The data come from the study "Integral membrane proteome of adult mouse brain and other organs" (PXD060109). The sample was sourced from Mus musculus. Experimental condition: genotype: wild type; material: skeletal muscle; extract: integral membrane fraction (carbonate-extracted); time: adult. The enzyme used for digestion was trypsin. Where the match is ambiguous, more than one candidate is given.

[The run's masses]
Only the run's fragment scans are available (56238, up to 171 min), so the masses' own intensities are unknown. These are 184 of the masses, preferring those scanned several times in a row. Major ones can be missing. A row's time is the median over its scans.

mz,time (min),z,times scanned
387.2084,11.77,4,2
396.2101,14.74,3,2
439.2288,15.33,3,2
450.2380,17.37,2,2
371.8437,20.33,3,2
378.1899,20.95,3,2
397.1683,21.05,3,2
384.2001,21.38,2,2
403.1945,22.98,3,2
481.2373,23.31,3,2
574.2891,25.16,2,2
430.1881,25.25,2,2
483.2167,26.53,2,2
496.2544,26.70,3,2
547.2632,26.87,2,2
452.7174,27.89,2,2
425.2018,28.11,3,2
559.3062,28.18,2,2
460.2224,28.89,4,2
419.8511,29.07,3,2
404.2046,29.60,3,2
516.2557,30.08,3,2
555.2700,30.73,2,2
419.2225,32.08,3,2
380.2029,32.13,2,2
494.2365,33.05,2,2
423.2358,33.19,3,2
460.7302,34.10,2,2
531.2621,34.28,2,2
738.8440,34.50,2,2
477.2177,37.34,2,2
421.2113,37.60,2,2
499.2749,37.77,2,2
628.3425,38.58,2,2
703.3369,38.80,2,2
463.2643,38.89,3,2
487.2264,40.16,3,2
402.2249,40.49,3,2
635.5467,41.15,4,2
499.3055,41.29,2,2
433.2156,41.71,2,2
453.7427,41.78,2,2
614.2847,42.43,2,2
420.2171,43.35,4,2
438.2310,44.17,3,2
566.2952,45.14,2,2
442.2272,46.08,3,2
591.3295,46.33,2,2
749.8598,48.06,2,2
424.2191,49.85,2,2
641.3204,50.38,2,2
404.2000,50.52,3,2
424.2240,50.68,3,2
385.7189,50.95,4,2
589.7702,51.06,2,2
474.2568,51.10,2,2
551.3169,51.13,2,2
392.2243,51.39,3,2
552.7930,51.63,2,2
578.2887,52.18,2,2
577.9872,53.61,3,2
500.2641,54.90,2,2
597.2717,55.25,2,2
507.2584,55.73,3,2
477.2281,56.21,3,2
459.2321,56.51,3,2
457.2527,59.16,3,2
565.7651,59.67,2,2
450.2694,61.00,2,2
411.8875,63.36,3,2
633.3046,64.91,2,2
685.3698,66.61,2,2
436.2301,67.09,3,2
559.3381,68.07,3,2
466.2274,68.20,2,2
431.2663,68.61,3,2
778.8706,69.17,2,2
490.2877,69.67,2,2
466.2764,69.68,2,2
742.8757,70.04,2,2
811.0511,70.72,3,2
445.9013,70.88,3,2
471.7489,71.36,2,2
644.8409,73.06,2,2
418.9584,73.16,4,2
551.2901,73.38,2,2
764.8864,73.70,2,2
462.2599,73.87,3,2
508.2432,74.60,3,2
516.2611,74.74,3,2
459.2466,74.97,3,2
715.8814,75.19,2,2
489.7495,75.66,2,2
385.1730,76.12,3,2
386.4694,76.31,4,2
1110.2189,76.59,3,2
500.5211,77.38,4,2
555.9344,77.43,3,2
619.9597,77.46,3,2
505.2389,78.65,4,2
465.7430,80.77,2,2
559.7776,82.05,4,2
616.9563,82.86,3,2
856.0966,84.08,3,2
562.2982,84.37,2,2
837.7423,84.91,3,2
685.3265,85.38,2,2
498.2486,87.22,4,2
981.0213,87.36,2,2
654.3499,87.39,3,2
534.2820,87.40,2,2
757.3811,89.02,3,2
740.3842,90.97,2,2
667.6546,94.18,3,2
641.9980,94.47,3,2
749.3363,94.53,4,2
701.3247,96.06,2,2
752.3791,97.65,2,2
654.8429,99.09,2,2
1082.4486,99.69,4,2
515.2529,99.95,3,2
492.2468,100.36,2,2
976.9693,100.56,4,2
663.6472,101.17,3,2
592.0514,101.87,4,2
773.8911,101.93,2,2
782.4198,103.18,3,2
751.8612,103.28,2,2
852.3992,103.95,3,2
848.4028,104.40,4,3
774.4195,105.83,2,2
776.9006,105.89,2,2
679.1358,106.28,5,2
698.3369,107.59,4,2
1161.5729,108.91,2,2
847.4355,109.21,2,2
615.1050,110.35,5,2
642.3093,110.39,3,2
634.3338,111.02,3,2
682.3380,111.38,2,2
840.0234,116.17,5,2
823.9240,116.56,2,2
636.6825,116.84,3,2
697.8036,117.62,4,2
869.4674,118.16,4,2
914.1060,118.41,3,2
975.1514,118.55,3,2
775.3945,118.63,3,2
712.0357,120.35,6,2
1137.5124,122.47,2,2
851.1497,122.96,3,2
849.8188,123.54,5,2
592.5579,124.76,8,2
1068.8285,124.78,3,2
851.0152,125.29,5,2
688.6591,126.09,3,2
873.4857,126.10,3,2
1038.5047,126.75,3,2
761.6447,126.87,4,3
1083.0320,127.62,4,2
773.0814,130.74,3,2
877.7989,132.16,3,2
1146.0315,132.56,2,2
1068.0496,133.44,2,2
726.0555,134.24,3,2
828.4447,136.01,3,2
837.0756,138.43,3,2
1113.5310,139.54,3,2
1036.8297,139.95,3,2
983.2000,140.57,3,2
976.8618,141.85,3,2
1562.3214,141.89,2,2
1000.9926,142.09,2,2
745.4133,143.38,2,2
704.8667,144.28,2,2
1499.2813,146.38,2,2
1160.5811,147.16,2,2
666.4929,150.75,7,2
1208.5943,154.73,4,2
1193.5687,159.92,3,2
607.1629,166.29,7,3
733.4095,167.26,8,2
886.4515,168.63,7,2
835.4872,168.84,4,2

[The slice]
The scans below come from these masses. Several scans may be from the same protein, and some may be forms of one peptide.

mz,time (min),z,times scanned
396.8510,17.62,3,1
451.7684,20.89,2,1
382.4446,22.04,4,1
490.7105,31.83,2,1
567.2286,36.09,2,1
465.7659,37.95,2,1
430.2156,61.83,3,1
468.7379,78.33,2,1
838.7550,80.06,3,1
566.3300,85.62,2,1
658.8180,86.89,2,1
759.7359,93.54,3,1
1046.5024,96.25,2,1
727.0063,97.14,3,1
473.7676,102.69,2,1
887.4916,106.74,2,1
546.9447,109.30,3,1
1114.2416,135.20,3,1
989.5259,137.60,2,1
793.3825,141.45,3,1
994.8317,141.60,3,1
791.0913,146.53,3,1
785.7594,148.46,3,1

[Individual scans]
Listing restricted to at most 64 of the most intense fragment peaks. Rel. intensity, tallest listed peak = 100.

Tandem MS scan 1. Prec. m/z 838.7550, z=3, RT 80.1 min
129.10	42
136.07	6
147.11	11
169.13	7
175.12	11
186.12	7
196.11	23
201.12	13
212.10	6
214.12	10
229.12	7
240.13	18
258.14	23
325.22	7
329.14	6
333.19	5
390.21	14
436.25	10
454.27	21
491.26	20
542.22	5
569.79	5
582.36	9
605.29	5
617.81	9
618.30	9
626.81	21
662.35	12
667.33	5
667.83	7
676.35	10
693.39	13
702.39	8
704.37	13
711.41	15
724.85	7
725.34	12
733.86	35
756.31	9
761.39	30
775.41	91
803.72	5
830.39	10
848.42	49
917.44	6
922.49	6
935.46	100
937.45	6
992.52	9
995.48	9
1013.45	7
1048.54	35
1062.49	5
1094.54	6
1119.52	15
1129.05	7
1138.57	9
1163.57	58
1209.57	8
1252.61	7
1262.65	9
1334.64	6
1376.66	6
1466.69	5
Best hit: [+27.9949]-KTPVKEPNSENVDISSGGGVTGWK
Confidence: toss-up
Also possible: KT[+27.9949]PVKEPNSENVDISSGGGVTGWK [long shot]; K[+27.9949]TPVKEPNSENVDISSGGGVTGWK [long shot]
The fragments leave the site open.
Source protein: Ras-related protein Rab-10 (Rab10, P61027)
Peak assignments, taking the likeliest candidate: 129.10 = a1+, 147.11 = y1+, 186.12 = int. NV-CO, 201.12 = int. IS, 212.10 = int. PN, 214.12 = int. NV, 229.12 = int. DI, 240.13 = b2-H2O+, 258.14 = b2+, 325.22 = int. PVK, 329.14 = int. NVD, 333.19 = y2+, 390.21 = y3+, 436.25 = b4-H2O+, 454.27 = b4+, 491.26 = y4+, 542.22 = int. PNSEN, 569.79 = b10++, 582.36 = b5+, 617.81 = b11-H2O++, 618.30 = b11-NH3++, 626.81 = b11++, 667.33 = b12-H2O++, 667.83 = b12-NH3++, 676.35 = b12++, 693.39 = b6-H2O+, 704.37 = y7+, 711.41 = b6+, 724.85 = b13-H2O++, 725.34 = b13-NH3++, 733.86 = b13++, 761.39 = y8+, 848.42 = y9+, 917.44 = y10-H2O+, 922.49 = b8+, 935.46 = y10+, 992.52 = b9-NH3+, 1048.54 = y11+, 1129.05 = y22++, 1138.57 = b10+, 1163.57 = y12+, 1252.61 = b11+, 1262.65 = y13+, 1334.64 = b12-NH3+, 1376.66 = y14+, 1466.69 = b13+

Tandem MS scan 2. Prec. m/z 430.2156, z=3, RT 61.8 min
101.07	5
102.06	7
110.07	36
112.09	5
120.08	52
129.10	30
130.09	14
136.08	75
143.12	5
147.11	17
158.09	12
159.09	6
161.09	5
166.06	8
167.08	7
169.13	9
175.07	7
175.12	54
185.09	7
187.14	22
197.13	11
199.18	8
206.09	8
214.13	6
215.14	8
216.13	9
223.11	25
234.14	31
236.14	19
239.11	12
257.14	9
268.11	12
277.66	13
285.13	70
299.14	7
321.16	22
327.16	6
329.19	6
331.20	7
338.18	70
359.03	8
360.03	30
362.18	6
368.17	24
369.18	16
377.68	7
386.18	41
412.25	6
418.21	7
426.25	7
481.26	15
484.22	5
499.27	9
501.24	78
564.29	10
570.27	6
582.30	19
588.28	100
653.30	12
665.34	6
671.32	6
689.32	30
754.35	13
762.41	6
Best hit: FHTITTSYYR
Confidence: near certain
Source protein: Ras-related protein Rab-10 (Rab10, P61027)
Peak assignments: 110.07 = immonium H, 112.09 = immonium R-NH3, 120.08 = immonium F, 136.08 = immonium Y, 158.09 = y1-NH3+, 175.12 = y1+, 187.14 = int. TI-CO, 197.13 = int. TI-H2O, 215.14 = int. TI, 239.11 = int. HT, 257.14 = a2+, 285.13 = b2+, 321.16 = y2-NH3+, 338.18 = y2+, 368.17 = b3-H2O+, 386.18 = b3+, 481.26 = b4-H2O+, 484.22 = y3-NH3+, 499.27 = b4+, 501.24 = y3+, 570.27 = y4-H2O+, 582.30 = b5-H2O+, 588.28 = y4+, 689.32 = y5+

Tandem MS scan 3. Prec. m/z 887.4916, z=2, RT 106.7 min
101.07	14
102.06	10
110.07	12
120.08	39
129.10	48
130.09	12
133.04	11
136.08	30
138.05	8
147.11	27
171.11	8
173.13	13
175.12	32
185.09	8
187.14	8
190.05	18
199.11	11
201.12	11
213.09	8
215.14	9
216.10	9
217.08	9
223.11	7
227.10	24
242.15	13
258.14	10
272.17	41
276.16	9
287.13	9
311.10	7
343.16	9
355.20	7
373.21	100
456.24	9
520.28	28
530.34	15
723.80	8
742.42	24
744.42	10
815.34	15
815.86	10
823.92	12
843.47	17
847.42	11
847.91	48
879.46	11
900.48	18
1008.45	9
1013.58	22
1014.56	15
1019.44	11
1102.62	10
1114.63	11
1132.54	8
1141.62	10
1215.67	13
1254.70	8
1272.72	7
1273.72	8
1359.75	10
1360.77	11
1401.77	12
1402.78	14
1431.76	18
Best hit: KSQASGIEVIQLFPEK
Confidence: near certain
Source protein: Apoptosis-inducing factor 1, mitochondrial (Aifm1, Q9Z0X1)
Peak assignments: 101.07 = immonium Q, 102.06 = immonium E, 120.08 = immonium F, 129.10 = y1-H2O+, 130.09 = y1-NH3+, 147.11 = y1+, 199.11 = b2-NH3+, 216.10 = int. ASG, 258.14 = y2-H2O+, 276.16 = y2+, 287.13 = int. SQA, 355.20 = y3-H2O+, 373.21 = y3+, 520.28 = y4+, 900.48 = b9+, 1102.62 = y9+, 1141.62 = b11+, 1254.70 = b12+, 1272.72 = y11+, 1273.72 = y11+ iso1, 1359.75 = y12+, 1401.77 = b13+, 1402.78 = b13+ iso1

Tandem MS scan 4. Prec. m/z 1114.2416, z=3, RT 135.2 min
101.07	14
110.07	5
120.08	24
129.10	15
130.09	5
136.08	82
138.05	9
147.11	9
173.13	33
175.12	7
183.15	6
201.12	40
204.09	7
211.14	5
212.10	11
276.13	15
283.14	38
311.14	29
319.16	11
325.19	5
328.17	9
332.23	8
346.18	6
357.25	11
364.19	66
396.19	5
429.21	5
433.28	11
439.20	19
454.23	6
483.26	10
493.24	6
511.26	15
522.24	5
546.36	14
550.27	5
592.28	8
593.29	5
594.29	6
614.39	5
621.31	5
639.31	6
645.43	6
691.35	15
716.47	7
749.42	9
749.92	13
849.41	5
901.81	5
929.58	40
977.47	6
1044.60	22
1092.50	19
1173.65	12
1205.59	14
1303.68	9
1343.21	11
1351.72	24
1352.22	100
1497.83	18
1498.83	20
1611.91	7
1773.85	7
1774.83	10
Best hit: SIYFQPPSFYVSAQDLPNIEN[+0.9840]GGVAVLTGKK
Confidence: very likely
Source protein: Apoptosis-inducing factor 1, mitochondrial (Aifm1, Q9Z0X1)
Peak assignments: 101.07 = immonium Q, 120.08 = immonium F, 129.10 = y1-H2O+, 130.09 = y1-NH3+, 136.08 = immonium Y, 147.11 = y1+, 173.13 = a2+, 183.15 = int. LP-CO, 201.12 = b2+, 211.14 = int. LP, 212.10 = int. PN, 276.13 = int. FQ, 283.14 = int. YF-CO, 311.14 = int. YF, 325.19 = int. LPN, 332.23 = y3+, 346.18 = b3-H2O+, 364.19 = b3+, 429.21 = int. PPSF, 433.28 = y4+, 439.20 = int. YFQ, 454.23 = int. QDLP, 483.26 = a4+, 493.24 = b4-H2O+, 511.26 = b4+, 546.36 = y5+, 592.28 = int. PPSFY, 594.29 = int. PSFYV, 621.31 = b5-H2O+, 639.31 = b5+, 645.43 = y6+, 691.35 = int. PPSFYV, 716.47 = y7+, 749.42 = y15++, 749.92 = y15++ iso1, 929.58 = y10+, 1044.60 = y11+, 1173.65 = y12+, 1343.21 = y26-NH3++, 1351.72 = y26++, 1497.83 = y15+, 1498.83 = y15+ iso1

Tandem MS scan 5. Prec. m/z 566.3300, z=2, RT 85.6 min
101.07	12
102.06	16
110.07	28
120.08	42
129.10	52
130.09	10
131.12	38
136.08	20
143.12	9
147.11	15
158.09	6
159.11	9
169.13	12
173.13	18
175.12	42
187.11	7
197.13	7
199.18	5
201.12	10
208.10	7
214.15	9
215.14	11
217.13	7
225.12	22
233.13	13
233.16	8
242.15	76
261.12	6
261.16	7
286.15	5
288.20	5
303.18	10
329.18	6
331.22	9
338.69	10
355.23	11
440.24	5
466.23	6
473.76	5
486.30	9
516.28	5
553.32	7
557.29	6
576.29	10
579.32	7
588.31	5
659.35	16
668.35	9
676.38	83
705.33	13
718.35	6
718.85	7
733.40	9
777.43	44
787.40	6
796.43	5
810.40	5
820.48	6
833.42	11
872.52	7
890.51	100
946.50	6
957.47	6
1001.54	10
Best hit: LQLTPYIQR
Confidence: near certain
Source protein: Apolipoprotein A-IV (Apoa4, P06728)
Peak assignments: 101.07 = immonium Q, 136.08 = immonium Y, 158.09 = y1-NH3+, 175.12 = y1+, 197.13 = int. LT-H2O, 214.15 = a2+, 215.14 = int. LT, 225.12 = b2-NH3+, 242.15 = b2+, 261.12 = int. PY, 286.15 = y2-NH3+, 303.18 = y2+, 338.69 = y5++, 355.23 = b3+, 579.32 = y4+, 659.35 = y5-NH3+, 676.38 = y5+, 777.43 = y6+, 890.51 = y7+, 1001.54 = y8-NH3+

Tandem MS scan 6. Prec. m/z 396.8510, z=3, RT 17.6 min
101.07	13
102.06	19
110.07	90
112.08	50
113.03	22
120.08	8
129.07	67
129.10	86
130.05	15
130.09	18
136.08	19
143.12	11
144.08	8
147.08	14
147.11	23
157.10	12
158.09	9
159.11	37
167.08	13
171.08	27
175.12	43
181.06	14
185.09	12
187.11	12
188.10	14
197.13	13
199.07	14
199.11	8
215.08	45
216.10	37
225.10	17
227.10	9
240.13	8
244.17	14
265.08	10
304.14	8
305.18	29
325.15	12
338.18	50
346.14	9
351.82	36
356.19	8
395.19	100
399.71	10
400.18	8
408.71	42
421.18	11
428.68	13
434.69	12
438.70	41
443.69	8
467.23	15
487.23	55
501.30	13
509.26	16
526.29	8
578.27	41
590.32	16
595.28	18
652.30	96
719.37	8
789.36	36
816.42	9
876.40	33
Best hit: TNPSHGQEYR
Confidence: near certain
Source protein: Interleukin-6 receptor subunit beta (Il6st, Q00560)
Peak assignments: 101.07 = immonium Q, 102.06 = immonium E, 110.07 = immonium H, 136.08 = immonium Y, 157.10 = int. PS-CO, 158.09 = y1-NH3+, 167.08 = int. PS-H2O, 175.12 = y1+, 185.09 = int. PS, 188.10 = a2+, 199.07 = b2-NH3+, 216.10 = b2+, 225.10 = int. SH, 325.15 = y8+++, 338.18 = y2+, 395.19 = y6++, 400.18 = b4+, 438.70 = y7++, 467.23 = y3+, 487.23 = y8++, 595.28 = y4+, 652.30 = y5+, 789.36 = y6+, 876.40 = y7+

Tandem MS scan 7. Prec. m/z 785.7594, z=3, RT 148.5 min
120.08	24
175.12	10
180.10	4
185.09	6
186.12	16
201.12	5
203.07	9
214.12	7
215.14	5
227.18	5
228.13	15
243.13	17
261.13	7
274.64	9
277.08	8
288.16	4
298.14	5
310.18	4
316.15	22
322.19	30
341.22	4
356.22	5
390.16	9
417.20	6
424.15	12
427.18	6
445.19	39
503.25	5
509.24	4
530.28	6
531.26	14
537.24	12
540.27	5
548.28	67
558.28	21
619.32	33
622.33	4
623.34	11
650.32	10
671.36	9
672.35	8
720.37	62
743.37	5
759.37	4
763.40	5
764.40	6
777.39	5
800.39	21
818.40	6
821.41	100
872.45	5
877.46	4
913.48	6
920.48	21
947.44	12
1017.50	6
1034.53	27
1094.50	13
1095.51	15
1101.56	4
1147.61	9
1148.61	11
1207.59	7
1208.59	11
Best hit: MDNSVLVLIVGLSTIGAGAYAYK
Confidence: very likely
Source protein: Apoptosis-inducing factor 1, mitochondrial (Aifm1, Q9Z0X1)
Peak assignments: 310.18 = y2+, 743.37 = y7+, 759.37 = b7+, 800.39 = y8+, 872.45 = b8+, 913.48 = y9+, 1101.56 = y11+
Probably mixed in: SDIEILM[+15.9949]EFLLNVTTAPEFR, 3+, precursor 785.40. Ions: 175.12 = y1+, 203.07 = b2+, 316.15 = b3+, 322.19 = y2+, 445.19 = b4+, 548.28 = y4+, 558.28 = b5+, 619.32 = y5+, 671.36 = b6+, 720.37 = y6+, 818.40 = b7+, 821.41 = y7+, 920.48 = y8+, 947.44 = b8+, 1034.53 = y9+, 1094.50 = b9+, 1147.61 = y10+, 1207.59 = b10+

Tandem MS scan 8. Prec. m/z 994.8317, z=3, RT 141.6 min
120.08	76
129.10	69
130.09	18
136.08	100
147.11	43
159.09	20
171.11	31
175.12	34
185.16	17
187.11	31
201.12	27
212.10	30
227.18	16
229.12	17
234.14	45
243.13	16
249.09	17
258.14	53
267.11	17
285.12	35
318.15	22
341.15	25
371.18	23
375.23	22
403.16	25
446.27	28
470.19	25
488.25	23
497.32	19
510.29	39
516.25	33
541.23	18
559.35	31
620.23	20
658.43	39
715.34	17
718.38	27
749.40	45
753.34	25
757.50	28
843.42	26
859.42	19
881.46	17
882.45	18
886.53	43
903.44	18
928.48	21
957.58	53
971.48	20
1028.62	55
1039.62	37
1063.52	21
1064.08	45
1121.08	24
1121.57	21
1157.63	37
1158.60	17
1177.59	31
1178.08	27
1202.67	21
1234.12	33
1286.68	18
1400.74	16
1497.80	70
Best hit: TPM[+15.9949]GIILDALEQQEDNINKFADYISK
Confidence: very likely
Source protein: PRA1 family protein 3 (Arl6ip5, Q8R5J9)
Peak assignments: 120.08 = immonium F, 129.10 = y1-H2O+, 130.09 = y1-NH3+, 136.08 = immonium Y, 147.11 = y1+, 171.11 = a2+, 234.14 = y2+, 318.15 = a3+, 403.16 = b4+, 488.25 = a5+, 510.29 = y4+, 516.25 = b5+, 843.42 = y7+, 928.48 = b9+, 1063.52 = y18++, 1177.59 = y20++, 1234.12 = y21++

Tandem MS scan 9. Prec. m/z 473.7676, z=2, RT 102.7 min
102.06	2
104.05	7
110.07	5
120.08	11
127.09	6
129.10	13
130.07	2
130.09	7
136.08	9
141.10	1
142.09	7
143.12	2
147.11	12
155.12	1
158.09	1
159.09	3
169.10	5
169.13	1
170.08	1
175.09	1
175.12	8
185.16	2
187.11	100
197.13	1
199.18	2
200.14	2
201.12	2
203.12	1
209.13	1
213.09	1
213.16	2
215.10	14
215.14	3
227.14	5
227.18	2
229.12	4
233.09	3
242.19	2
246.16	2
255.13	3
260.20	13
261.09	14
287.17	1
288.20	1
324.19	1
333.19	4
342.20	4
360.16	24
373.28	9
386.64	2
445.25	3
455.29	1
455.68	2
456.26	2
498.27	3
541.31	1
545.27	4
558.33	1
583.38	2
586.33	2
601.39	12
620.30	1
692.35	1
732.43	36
Best hit: DVMEVILK
Confidence: near certain
Source protein: L-2-hydroxyglutarate dehydrogenase, mitochondrial (L2hgdh, Q91YP0)
Peak assignments: 102.06 = immonium E, 104.05 = immonium M, 129.10 = y1-H2O+, 130.09 = y1-NH3+, 147.11 = y1+, 185.16 = int. VI-CO, 187.11 = a2+, 199.18 = int. IL-CO, 201.12 = int. EV-CO, 213.16 = int. VI, 215.10 = b2+, 227.18 = int. IL, 229.12 = int. EV, 233.09 = int. ME-CO, 242.19 = y2-H2O+, 260.20 = y2+, 261.09 = int. ME, 324.19 = int. EVI-H2O, 342.20 = int. EVI, 360.16 = int. VME, 373.28 = y3+, 455.29 = int. EVIL, 583.38 = y5-H2O+, 601.39 = y5+, 732.43 = y6+

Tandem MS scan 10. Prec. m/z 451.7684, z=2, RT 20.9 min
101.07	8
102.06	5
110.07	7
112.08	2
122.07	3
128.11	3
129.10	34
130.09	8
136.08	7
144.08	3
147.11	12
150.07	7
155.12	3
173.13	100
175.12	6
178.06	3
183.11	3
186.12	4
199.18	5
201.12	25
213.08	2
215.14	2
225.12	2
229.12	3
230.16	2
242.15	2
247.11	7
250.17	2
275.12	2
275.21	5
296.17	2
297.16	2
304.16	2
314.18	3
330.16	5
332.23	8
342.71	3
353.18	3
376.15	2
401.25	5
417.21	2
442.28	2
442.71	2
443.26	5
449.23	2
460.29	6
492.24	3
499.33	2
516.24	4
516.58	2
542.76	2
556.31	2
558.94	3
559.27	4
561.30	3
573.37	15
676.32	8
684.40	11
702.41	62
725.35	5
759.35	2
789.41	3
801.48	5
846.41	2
Best hit: TVELQGKK
Confidence: near certain
Source protein: Ras-related protein Rab-10 (Rab10, P61027)
Peak assignments: 101.07 = immonium Q, 102.06 = immonium E, 129.10 = y1-H2O+, 130.09 = y1-NH3+, 147.11 = y1+, 173.13 = a2+, 183.11 = b2-H2O+, 186.12 = int. GK, 201.12 = b2+, 229.12 = int. VE, 242.15 = int. LQ, 275.21 = y2+, 314.18 = int. QGK, 330.16 = b3+, 332.23 = y3+, 342.71 = y6-H2O++, 401.25 = y7++, 442.28 = y4-H2O+, 460.29 = y4+, 573.37 = y5+, 684.40 = y6-H2O+, 702.41 = y6+, 801.48 = y7+

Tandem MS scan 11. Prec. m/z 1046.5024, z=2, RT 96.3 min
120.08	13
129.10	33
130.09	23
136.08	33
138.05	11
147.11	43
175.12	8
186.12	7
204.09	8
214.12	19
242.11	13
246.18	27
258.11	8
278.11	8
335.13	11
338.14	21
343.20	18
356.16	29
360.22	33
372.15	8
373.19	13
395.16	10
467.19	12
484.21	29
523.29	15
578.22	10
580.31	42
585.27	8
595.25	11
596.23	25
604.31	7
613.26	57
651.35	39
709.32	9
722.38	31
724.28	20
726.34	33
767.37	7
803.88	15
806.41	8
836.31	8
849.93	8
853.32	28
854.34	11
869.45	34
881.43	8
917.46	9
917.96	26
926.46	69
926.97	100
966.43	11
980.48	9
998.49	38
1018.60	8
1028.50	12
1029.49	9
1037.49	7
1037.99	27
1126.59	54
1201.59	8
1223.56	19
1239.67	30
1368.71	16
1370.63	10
Best hit: [-17.0265]-QEPGSNQEIKEFAAGYNVK
Confidence: near certain
Source protein: Phospholipid hydroperoxide glutathione peroxidase GPX4 (Gpx4, O70325)
Peak assignments: 120.08 = immonium F, 129.10 = y1-H2O+, 130.09 = y1-NH3+, 136.08 = immonium Y, 147.11 = y1+, 186.12 = int. NV-CO, 214.12 = int. NV, 242.11 = int. PGS, 246.18 = y2+, 258.11 = int. QE, 278.11 = int. YN, 335.13 = int. GYN, 343.20 = y3-NH3+, 356.16 = int. PGSN, 360.22 = y3+, 372.15 = int. NQE, 395.16 = b4+, 484.21 = int. PGSNQ, 523.29 = y4+, 578.22 = b6-H2O+, 580.31 = y5+, 596.23 = b6+, 613.26 = int. PGSNQE, 651.35 = y6+, 722.38 = y7+, 836.31 = b8-NH3+, 869.45 = y8+, 917.46 = y17-H2O++, 917.96 = y17-NH3++, 926.46 = y17++, 926.97 = y17++ iso1, 980.48 = y9-H2O+, 998.49 = y9+, 1037.49 = prec-H2O++, 1037.99 = prec-NH3++, 1126.59 = y10+, 1223.56 = b11+, 1239.67 = y11+, 1368.71 = y12+

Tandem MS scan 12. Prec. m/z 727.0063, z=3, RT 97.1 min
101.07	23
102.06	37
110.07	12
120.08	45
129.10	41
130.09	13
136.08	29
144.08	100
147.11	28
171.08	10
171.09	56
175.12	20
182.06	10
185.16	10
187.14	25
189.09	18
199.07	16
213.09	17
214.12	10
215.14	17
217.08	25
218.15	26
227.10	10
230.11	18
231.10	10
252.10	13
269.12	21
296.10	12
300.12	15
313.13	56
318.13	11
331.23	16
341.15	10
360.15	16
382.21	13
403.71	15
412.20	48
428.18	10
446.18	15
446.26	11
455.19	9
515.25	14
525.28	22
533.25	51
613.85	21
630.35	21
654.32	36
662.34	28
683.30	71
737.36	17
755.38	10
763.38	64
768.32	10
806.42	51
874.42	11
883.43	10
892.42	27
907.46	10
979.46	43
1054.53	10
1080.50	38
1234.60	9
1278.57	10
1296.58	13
Best hit: no peptide assigned

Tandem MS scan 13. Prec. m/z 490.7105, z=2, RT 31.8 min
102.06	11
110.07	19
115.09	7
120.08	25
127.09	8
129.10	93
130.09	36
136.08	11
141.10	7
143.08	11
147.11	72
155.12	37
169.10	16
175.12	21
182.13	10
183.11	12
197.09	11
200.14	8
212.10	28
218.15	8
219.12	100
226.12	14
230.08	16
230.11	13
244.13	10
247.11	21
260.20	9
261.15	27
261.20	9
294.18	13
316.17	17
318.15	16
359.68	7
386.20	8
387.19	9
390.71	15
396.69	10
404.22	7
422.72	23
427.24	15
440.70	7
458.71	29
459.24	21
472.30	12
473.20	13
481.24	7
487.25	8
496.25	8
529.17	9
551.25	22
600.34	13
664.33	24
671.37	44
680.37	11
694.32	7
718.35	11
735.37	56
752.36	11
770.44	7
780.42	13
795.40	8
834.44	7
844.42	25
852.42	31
Best hit: [+27.9949]-SM[+15.9949]HEFSAK
Confidence: long shot
Also possible: S[+27.9949]M[+15.9949]HEFSAK [long shot]
The fragments leave the site open.
Source protein: Phospholipid hydroperoxide glutathione peroxidase GPX4 (Gpx4, O70325), if the peptide is right
Peak assignments, taking the likeliest candidate: 102.06 = immonium E, 110.07 = immonium H, 120.08 = immonium F, 129.10 = y1-H2O+, 130.09 = y1-NH3+, 147.11 = y1+, 200.14 = y2-H2O+, 218.15 = y2+, 359.68 = y6++, 458.71 = prec-CH4SO++, 529.17 = b4+, 718.35 = y6+

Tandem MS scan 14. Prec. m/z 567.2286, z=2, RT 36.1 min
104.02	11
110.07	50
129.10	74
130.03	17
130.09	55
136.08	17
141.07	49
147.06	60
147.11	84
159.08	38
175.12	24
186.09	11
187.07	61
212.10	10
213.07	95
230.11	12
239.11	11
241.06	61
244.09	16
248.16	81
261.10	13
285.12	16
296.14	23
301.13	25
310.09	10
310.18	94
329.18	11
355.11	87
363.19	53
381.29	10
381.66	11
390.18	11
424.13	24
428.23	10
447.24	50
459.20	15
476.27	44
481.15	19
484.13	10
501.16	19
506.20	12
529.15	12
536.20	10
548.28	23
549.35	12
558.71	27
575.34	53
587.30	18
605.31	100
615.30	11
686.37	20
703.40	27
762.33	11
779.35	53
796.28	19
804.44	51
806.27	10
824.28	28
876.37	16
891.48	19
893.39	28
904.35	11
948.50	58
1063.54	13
Best hit: no peptide assigned
Some peaks fit a peptide that may have been co-isolated: ADGSTQVIDTK, 2+, precursor 567.79. Ions: 147.11 = y1+, 187.07 = b2+, 244.09 = b3+, 248.16 = y2+, 363.19 = y3+, 476.27 = y4+, 575.34 = y5+, 703.40 = y6+, 804.44 = y7+, 891.48 = y8+, 948.50 = y9+

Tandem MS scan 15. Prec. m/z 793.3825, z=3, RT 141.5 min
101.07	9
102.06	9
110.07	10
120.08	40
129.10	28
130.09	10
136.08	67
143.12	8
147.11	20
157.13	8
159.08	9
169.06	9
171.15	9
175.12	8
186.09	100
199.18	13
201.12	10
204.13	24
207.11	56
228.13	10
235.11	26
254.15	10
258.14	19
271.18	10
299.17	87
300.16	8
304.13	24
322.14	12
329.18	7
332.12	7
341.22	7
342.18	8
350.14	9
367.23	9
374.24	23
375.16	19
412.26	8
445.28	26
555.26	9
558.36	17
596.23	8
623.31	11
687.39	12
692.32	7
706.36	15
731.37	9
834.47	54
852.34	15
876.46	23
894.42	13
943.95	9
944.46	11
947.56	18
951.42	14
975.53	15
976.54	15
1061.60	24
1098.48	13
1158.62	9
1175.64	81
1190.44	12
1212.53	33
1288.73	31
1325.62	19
Best hit: AYSAVVFDSLINFVC[+57.0215]HTC[+57.0215]FK
Confidence: near certain
Source protein: Histone-lysine N-methyltransferase Smyd1 (Smyd1, P97443)
Peak assignments: 110.07 = immonium H, 120.08 = immonium F, 129.10 = y1-H2O+, 130.09 = y1-NH3+, 136.08 = immonium Y, 147.11 = y1+, 207.11 = a2+, 235.11 = b2+, 258.14 = int. SAV, 304.13 = b3-H2O+, 322.14 = b3+, 332.12 = int. FDS-H2O, 341.22 = int. LIN, 350.14 = int. FDS, 375.16 = b4-H2O+, 555.26 = y4+, 692.32 = y5+, 852.34 = y6+, 894.42 = y14++, 943.95 = y15++, 951.42 = y7+, 1098.48 = y8+, 1212.53 = y9+, 1325.62 = y10+

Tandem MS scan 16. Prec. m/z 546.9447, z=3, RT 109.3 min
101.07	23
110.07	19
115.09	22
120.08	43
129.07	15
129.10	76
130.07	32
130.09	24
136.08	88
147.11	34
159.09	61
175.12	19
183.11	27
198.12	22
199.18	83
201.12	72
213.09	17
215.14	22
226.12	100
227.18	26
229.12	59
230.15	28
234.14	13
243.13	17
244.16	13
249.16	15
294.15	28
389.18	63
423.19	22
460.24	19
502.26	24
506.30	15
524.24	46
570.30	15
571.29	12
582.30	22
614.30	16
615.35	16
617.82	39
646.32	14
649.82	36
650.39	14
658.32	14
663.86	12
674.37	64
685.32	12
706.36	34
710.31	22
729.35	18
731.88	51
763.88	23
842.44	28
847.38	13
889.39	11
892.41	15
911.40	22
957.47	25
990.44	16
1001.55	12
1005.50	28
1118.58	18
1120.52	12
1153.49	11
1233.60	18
Best hit: ILPQYLSNWTM[+15.9949]EK
Confidence: near certain
Source protein: Apoptosis-inducing factor 1, mitochondrial (Aifm1, Q9Z0X1)
Peak assignments: 101.07 = immonium Q, 129.10 = y1-H2O+, 130.09 = y1-NH3+, 136.08 = immonium Y, 147.11 = y1+, 159.09 = immonium W, 199.18 = a2+, 227.18 = b2+, 389.18 = int. PQY, 423.19 = y3+, 460.24 = y4-CH4SO+, 502.26 = int. LPQY, 524.24 = y4+, 615.35 = b5+, 646.32 = y5-CH4SO+, 710.31 = y5+, 911.40 = y7+

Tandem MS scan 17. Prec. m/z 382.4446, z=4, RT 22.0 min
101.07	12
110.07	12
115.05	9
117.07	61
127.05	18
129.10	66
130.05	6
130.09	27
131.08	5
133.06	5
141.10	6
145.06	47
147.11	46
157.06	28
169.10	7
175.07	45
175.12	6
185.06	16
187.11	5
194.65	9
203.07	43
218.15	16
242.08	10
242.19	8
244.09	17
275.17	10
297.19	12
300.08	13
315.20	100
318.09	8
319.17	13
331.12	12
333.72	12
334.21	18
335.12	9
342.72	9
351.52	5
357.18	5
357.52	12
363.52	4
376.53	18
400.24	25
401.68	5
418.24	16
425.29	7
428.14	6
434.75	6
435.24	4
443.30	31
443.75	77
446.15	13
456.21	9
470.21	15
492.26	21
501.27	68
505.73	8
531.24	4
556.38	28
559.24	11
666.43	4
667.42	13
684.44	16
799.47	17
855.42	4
Best hit: unassigned

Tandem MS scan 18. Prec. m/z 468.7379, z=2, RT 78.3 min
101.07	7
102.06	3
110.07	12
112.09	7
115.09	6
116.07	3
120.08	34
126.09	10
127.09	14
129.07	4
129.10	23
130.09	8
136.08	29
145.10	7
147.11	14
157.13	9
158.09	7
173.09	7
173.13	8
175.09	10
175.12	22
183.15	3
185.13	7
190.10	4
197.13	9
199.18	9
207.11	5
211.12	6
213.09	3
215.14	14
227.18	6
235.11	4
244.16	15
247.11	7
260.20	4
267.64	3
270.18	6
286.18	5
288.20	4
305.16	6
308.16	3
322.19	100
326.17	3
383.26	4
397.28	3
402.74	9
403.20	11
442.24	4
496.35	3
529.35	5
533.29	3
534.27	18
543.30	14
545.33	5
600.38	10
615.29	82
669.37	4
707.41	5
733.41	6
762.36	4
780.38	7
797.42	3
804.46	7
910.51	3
Best hit: [+27.9949]-FARPDFR
Confidence: likely
Source protein: PRA1 family protein 3 (Arl6ip5, Q8R5J9), if the peptide is right
Peak assignments: 112.09 = immonium R-NH3, 120.08 = immonium F, 158.09 = y1-NH3+, 175.12 = y1+, 213.09 = int. PD, 247.11 = b2+, 267.64 = y4++, 305.16 = y2-NH3+, 322.19 = y2+, 534.27 = y4+, 615.29 = b5+, 762.36 = b6+

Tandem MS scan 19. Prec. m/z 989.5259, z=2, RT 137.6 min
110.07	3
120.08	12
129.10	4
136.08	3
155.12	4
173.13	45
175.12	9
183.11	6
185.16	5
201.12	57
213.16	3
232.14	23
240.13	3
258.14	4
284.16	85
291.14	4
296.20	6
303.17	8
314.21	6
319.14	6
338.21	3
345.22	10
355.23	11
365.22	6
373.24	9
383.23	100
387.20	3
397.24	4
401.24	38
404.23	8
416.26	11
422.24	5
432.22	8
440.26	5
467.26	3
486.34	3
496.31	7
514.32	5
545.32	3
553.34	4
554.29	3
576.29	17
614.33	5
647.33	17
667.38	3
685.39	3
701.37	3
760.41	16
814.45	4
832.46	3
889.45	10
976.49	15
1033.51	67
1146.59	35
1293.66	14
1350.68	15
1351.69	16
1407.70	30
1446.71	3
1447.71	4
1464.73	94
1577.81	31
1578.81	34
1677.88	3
Best hit: SITVIGGGFLGSELAC[+57.0215]ALGR
Confidence: near certain
Source protein: Apoptosis-inducing factor 1, mitochondrial (Aifm1, Q9Z0X1)
Peak assignments: 120.08 = immonium F, 173.13 = a2+, 175.12 = y1+, 183.11 = b2-H2O+, 185.16 = int. VI-CO, 201.12 = b2+, 213.16 = int. VI, 232.14 = y2+, 240.13 = int. LGS-H2O, 258.14 = int. LGS, 284.16 = b3-H2O+, 296.20 = int. ITV-H2O, 314.21 = int. ITV, 319.14 = int. GGGF, 345.22 = y3+, 373.24 = a4+, 383.23 = b4-H2O+, 401.24 = b4+, 416.26 = y4+, 496.31 = b5-H2O+, 514.32 = b5+, 553.34 = b6-H2O+, 576.29 = y5+, 647.33 = y6+, 667.38 = b8-H2O+, 685.39 = b8+, 760.41 = y7+, 814.45 = b9-H2O+, 832.46 = b9+, 889.45 = y8+, 976.49 = y9+, 1033.51 = y10+, 1146.59 = y11+, 1293.66 = y12+, 1350.68 = y13+, 1351.69 = y13+ iso1, 1407.70 = y14+, 1446.71 = y15-H2O+, 1447.71 = y15-H2O+ iso1, 1464.73 = y15+, 1577.81 = y16+, 1578.81 = y16+ iso1

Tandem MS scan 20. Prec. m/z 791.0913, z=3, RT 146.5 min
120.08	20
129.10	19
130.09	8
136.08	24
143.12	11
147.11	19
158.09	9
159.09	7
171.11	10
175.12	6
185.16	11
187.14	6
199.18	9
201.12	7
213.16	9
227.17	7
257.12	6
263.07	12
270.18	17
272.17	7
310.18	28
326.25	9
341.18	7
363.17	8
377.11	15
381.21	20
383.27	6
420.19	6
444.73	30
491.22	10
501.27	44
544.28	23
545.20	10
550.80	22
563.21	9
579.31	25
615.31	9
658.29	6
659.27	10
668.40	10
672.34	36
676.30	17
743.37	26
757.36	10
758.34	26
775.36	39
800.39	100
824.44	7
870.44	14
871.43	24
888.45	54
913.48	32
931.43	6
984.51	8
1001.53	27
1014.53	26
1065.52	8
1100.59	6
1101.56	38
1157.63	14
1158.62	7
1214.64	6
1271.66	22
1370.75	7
Relative to scan 7, this peptide measures about 16.00 Da heavier. Recurring here: that scan's y2+, y7+, y8+, y9+ and y11+. Shifted by that mass: that scan's b7+ to 775.36, b8+ to 888.45.
Best hit: M[+15.9949]DNSVLVLIVGLSTIGAGAYAYK
Confidence: near certain
Source protein: Apoptosis-inducing factor 1, mitochondrial (Aifm1, Q9Z0X1)
Peak assignments: 129.10 = y1-H2O+, 130.09 = y1-NH3+, 136.08 = immonium Y, 143.12 = int. GL-CO, 147.11 = y1+, 171.11 = int. GL, 185.16 = int. VL-CO, 199.18 = int. LI-CO, 201.12 = int. LS, 213.16 = int. VL, 227.17 = int. LI, 257.12 = int. GAGA, 263.07 = b2+, 270.18 = int. IVG, 310.18 = y2+, 326.25 = int. LVL, 363.17 = int. AGAY, 377.11 = b3+, 381.21 = y3+, 383.27 = int. LIVG, 544.28 = y4+, 545.20 = b5-H2O+, 563.21 = b5+, 615.31 = y5+, 658.29 = b6-H2O+, 659.27 = b6-NH3+, 672.34 = y6+, 676.30 = b6+, 743.37 = y7+, 757.36 = b7-H2O+, 758.34 = b7-NH3+, 775.36 = b7+, 800.39 = y8+, 870.44 = b8-H2O+, 871.43 = b8-NH3+, 888.45 = b8+, 913.48 = y9+, 984.51 = b9-NH3+, 1001.53 = b9+, 1014.53 = y10+, 1100.59 = b10+, 1101.56 = y11+, 1157.63 = b11+, 1214.64 = y12+, 1271.66 = y13+

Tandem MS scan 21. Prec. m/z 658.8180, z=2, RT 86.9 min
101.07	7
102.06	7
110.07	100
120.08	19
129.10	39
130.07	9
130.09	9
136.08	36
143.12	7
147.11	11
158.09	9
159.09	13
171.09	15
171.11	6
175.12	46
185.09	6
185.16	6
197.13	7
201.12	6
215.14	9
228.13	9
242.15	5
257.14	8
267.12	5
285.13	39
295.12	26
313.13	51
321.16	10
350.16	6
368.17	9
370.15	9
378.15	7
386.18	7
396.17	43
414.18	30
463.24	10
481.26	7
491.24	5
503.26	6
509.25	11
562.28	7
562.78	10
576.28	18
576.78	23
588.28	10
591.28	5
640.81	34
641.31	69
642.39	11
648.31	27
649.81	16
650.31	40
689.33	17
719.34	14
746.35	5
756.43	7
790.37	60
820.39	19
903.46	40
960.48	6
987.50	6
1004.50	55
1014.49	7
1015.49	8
Compared with scan 2, the neutral mass is about 28.00 Da heavier. The peaks in common include that scan's y1+, y4+ and y5+. Moved by the same mass: that scan's b2+ to 313.13, b3+ to 414.18.
Best hit: [+27.9949]-FHTITTSYYR
Confidence: very likely
Source protein: Ras-related protein Rab-10 (Rab10, P61027)
Peak assignments: 110.07 = immonium H, 120.08 = immonium F, 136.08 = immonium Y, 158.09 = y1-NH3+, 175.12 = y1+, 197.13 = int. TI-H2O, 215.14 = int. TI, 285.13 = a2+, 295.12 = b2-H2O+, 313.13 = b2+, 321.16 = y2-NH3+, 386.18 = a3+, 396.17 = b3-H2O+, 414.18 = b3+, 509.25 = b4-H2O+, 562.28 = y9-H2O++, 588.28 = y4+, 649.81 = prec-H2O++, 689.33 = y5+, 790.37 = y6+, 903.46 = y7+, 1004.50 = y8+

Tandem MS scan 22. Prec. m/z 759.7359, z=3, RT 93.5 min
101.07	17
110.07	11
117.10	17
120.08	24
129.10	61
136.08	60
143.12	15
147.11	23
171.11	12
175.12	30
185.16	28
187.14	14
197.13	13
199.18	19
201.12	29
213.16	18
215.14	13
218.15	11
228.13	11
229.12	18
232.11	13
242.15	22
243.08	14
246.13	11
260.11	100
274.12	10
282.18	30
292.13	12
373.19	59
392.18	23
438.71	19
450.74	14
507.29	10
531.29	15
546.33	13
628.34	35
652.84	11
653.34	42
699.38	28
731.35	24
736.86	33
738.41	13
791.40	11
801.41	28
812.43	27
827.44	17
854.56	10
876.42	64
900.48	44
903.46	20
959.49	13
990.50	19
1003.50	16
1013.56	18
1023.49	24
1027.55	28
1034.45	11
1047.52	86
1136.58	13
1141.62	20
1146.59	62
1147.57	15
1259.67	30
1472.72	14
Compared with scan 3, this peptide measures about 503.22 Da heavier. Shared peaks include that scan's b9+, b11+ and y1+. Shifted by that mass: that scan's y3+ to 876.42 (y8+ here), y4+ to 1023.49 (y9+ here).
Best hit: KSQASGIEVIQLFPEKGNM[+15.9949]GK
Confidence: very likely
Source protein: Apoptosis-inducing factor 1, mitochondrial (Aifm1, Q9Z0X1)
Peak assignments: 101.07 = immonium Q, 120.08 = immonium F, 129.10 = y1-H2O+, 147.11 = y1+, 438.71 = y8++, 450.74 = b9++, 507.29 = b10++, 801.41 = b8+, 812.43 = y8-CH4SO+, 876.42 = y8+, 900.48 = b9+, 959.49 = y9-CH4SO+, 1013.56 = b10+, 1023.49 = y9+, 1136.58 = y10+, 1141.62 = b11+
Probably mixed in: VC[+57.0215]IVGSGNWGSAIAK, 2+, precursor 759.89. Ions: 218.15 = y2+, 260.11 = b2+, 373.19 = b3+, 546.33 = y6+, 903.46 = y9+, 990.50 = y10+, 1047.52 = y11+, 1146.59 = y12+, 1259.67 = y13+

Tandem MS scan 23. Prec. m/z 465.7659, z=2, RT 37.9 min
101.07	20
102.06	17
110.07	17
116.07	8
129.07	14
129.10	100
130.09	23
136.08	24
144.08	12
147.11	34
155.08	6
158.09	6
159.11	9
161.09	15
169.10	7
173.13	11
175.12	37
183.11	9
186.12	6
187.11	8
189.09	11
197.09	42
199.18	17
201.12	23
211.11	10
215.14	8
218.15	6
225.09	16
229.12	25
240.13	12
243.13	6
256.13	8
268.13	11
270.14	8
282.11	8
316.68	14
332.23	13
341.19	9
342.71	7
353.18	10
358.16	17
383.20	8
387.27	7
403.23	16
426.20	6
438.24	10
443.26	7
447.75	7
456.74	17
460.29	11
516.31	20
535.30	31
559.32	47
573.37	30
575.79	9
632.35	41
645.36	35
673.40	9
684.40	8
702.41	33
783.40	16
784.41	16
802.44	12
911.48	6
Relative to scan 10, the neutral mass is about 28.00 Da heavier. The peaks in common include scan 10's y1+, y3+, y4+, y5+ and y6+. Moved by the same mass: scan 10's b2+ to 229.12, b3+ to 358.16.
Best hit: [+27.9949]-TVELQGKK
Confidence: likely
Also possible: T[+27.9949]VELQGKK [long shot]
The fragments leave the site open.
Source protein: Ras-related protein Rab-10 (Rab10, P61027)
Peak assignments, taking the likeliest candidate: 101.07 = immonium Q, 102.06 = a1+, 129.10 = y1-H2O+, 130.09 = y1-NH3+, 147.11 = y1+, 201.12 = a2+, 211.11 = b2-H2O+, 229.12 = b2+, 332.23 = y3+, 342.71 = y6-H2O++, 358.16 = b3+, 443.26 = y4-NH3+, 460.29 = y4+, 573.37 = y5+, 684.40 = y6-H2O+, 702.41 = y6+

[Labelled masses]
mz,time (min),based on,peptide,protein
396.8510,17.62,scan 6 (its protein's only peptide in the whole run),TNPSHGQEYR,Il6st (rests on one peptide)
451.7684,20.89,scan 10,TVELQGKK,Rab10
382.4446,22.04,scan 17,unknown,-
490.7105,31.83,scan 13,[+27.9949]-SM[+15.9949]HEFSAK (only a guess),"Gpx4, if the peptide is right"
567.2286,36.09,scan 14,unknown,-
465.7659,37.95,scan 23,[+27.9949]-TVELQGKK (site uncertain),Rab10
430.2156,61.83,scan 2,FHTITTSYYR,Rab10
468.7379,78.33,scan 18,[+27.9949]-FARPDFR (uncertain),"Arl6ip5, if the peptide is right"
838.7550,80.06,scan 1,[+27.9949]-KTPVKEPNSENVDISSGGGVTGWK (site uncertain),Rab10
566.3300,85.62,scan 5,LQLTPYIQR,Apoa4
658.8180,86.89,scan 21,[+27.9949]-FHTITTSYYR,Rab10
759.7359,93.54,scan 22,KSQASGIEVIQLFPEKGNM[+15.9949]GK,Aifm1
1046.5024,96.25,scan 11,[-17.0265]-QEPGSNQEIKEFAAGYNVK,Gpx4
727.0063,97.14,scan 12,unknown,-
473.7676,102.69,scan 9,DVMEVILK,L2hgdh
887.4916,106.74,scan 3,KSQASGIEVIQLFPEK,Aifm1
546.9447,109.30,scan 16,ILPQYLSNWTM[+15.9949]EK,Aifm1
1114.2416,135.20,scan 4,SIYFQPPSFYVSAQDLPNIEN[+0.9840]GGVAVLTGKK,Aifm1
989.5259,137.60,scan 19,SITVIGGGFLGSELAC[+57.0215]ALGR,Aifm1
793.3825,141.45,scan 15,AYSAVVFDSLINFVC[+57.0215]HTC[+57.0215]FK,Smyd1
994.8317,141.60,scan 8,TPM[+15.9949]GIILDALEQQEDNINKFADYISK,Arl6ip5
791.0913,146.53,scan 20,M[+15.9949]DNSVLVLIVGLSTIGAGAYAYK,Aifm1
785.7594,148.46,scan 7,MDNSVLVLIVGLSTIGAGAYAYK,Aifm1

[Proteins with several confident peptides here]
- Scans 1, 2, 10, 21 and 23: 3 peptides of Ras-related protein Rab-10 (Rab10, P61027). These scans cover residues 50-57, 71-80 and 173-196 of its 200 residues.
- Scans 3, 4, 7, 16, 19, 20 and 22: 6 peptides of Apoptosis-inducing factor 1, mitochondrial (Aifm1, Q9Z0X1). These scans cover residues 63-85, 201-231 and 301-354 of its 612 residues.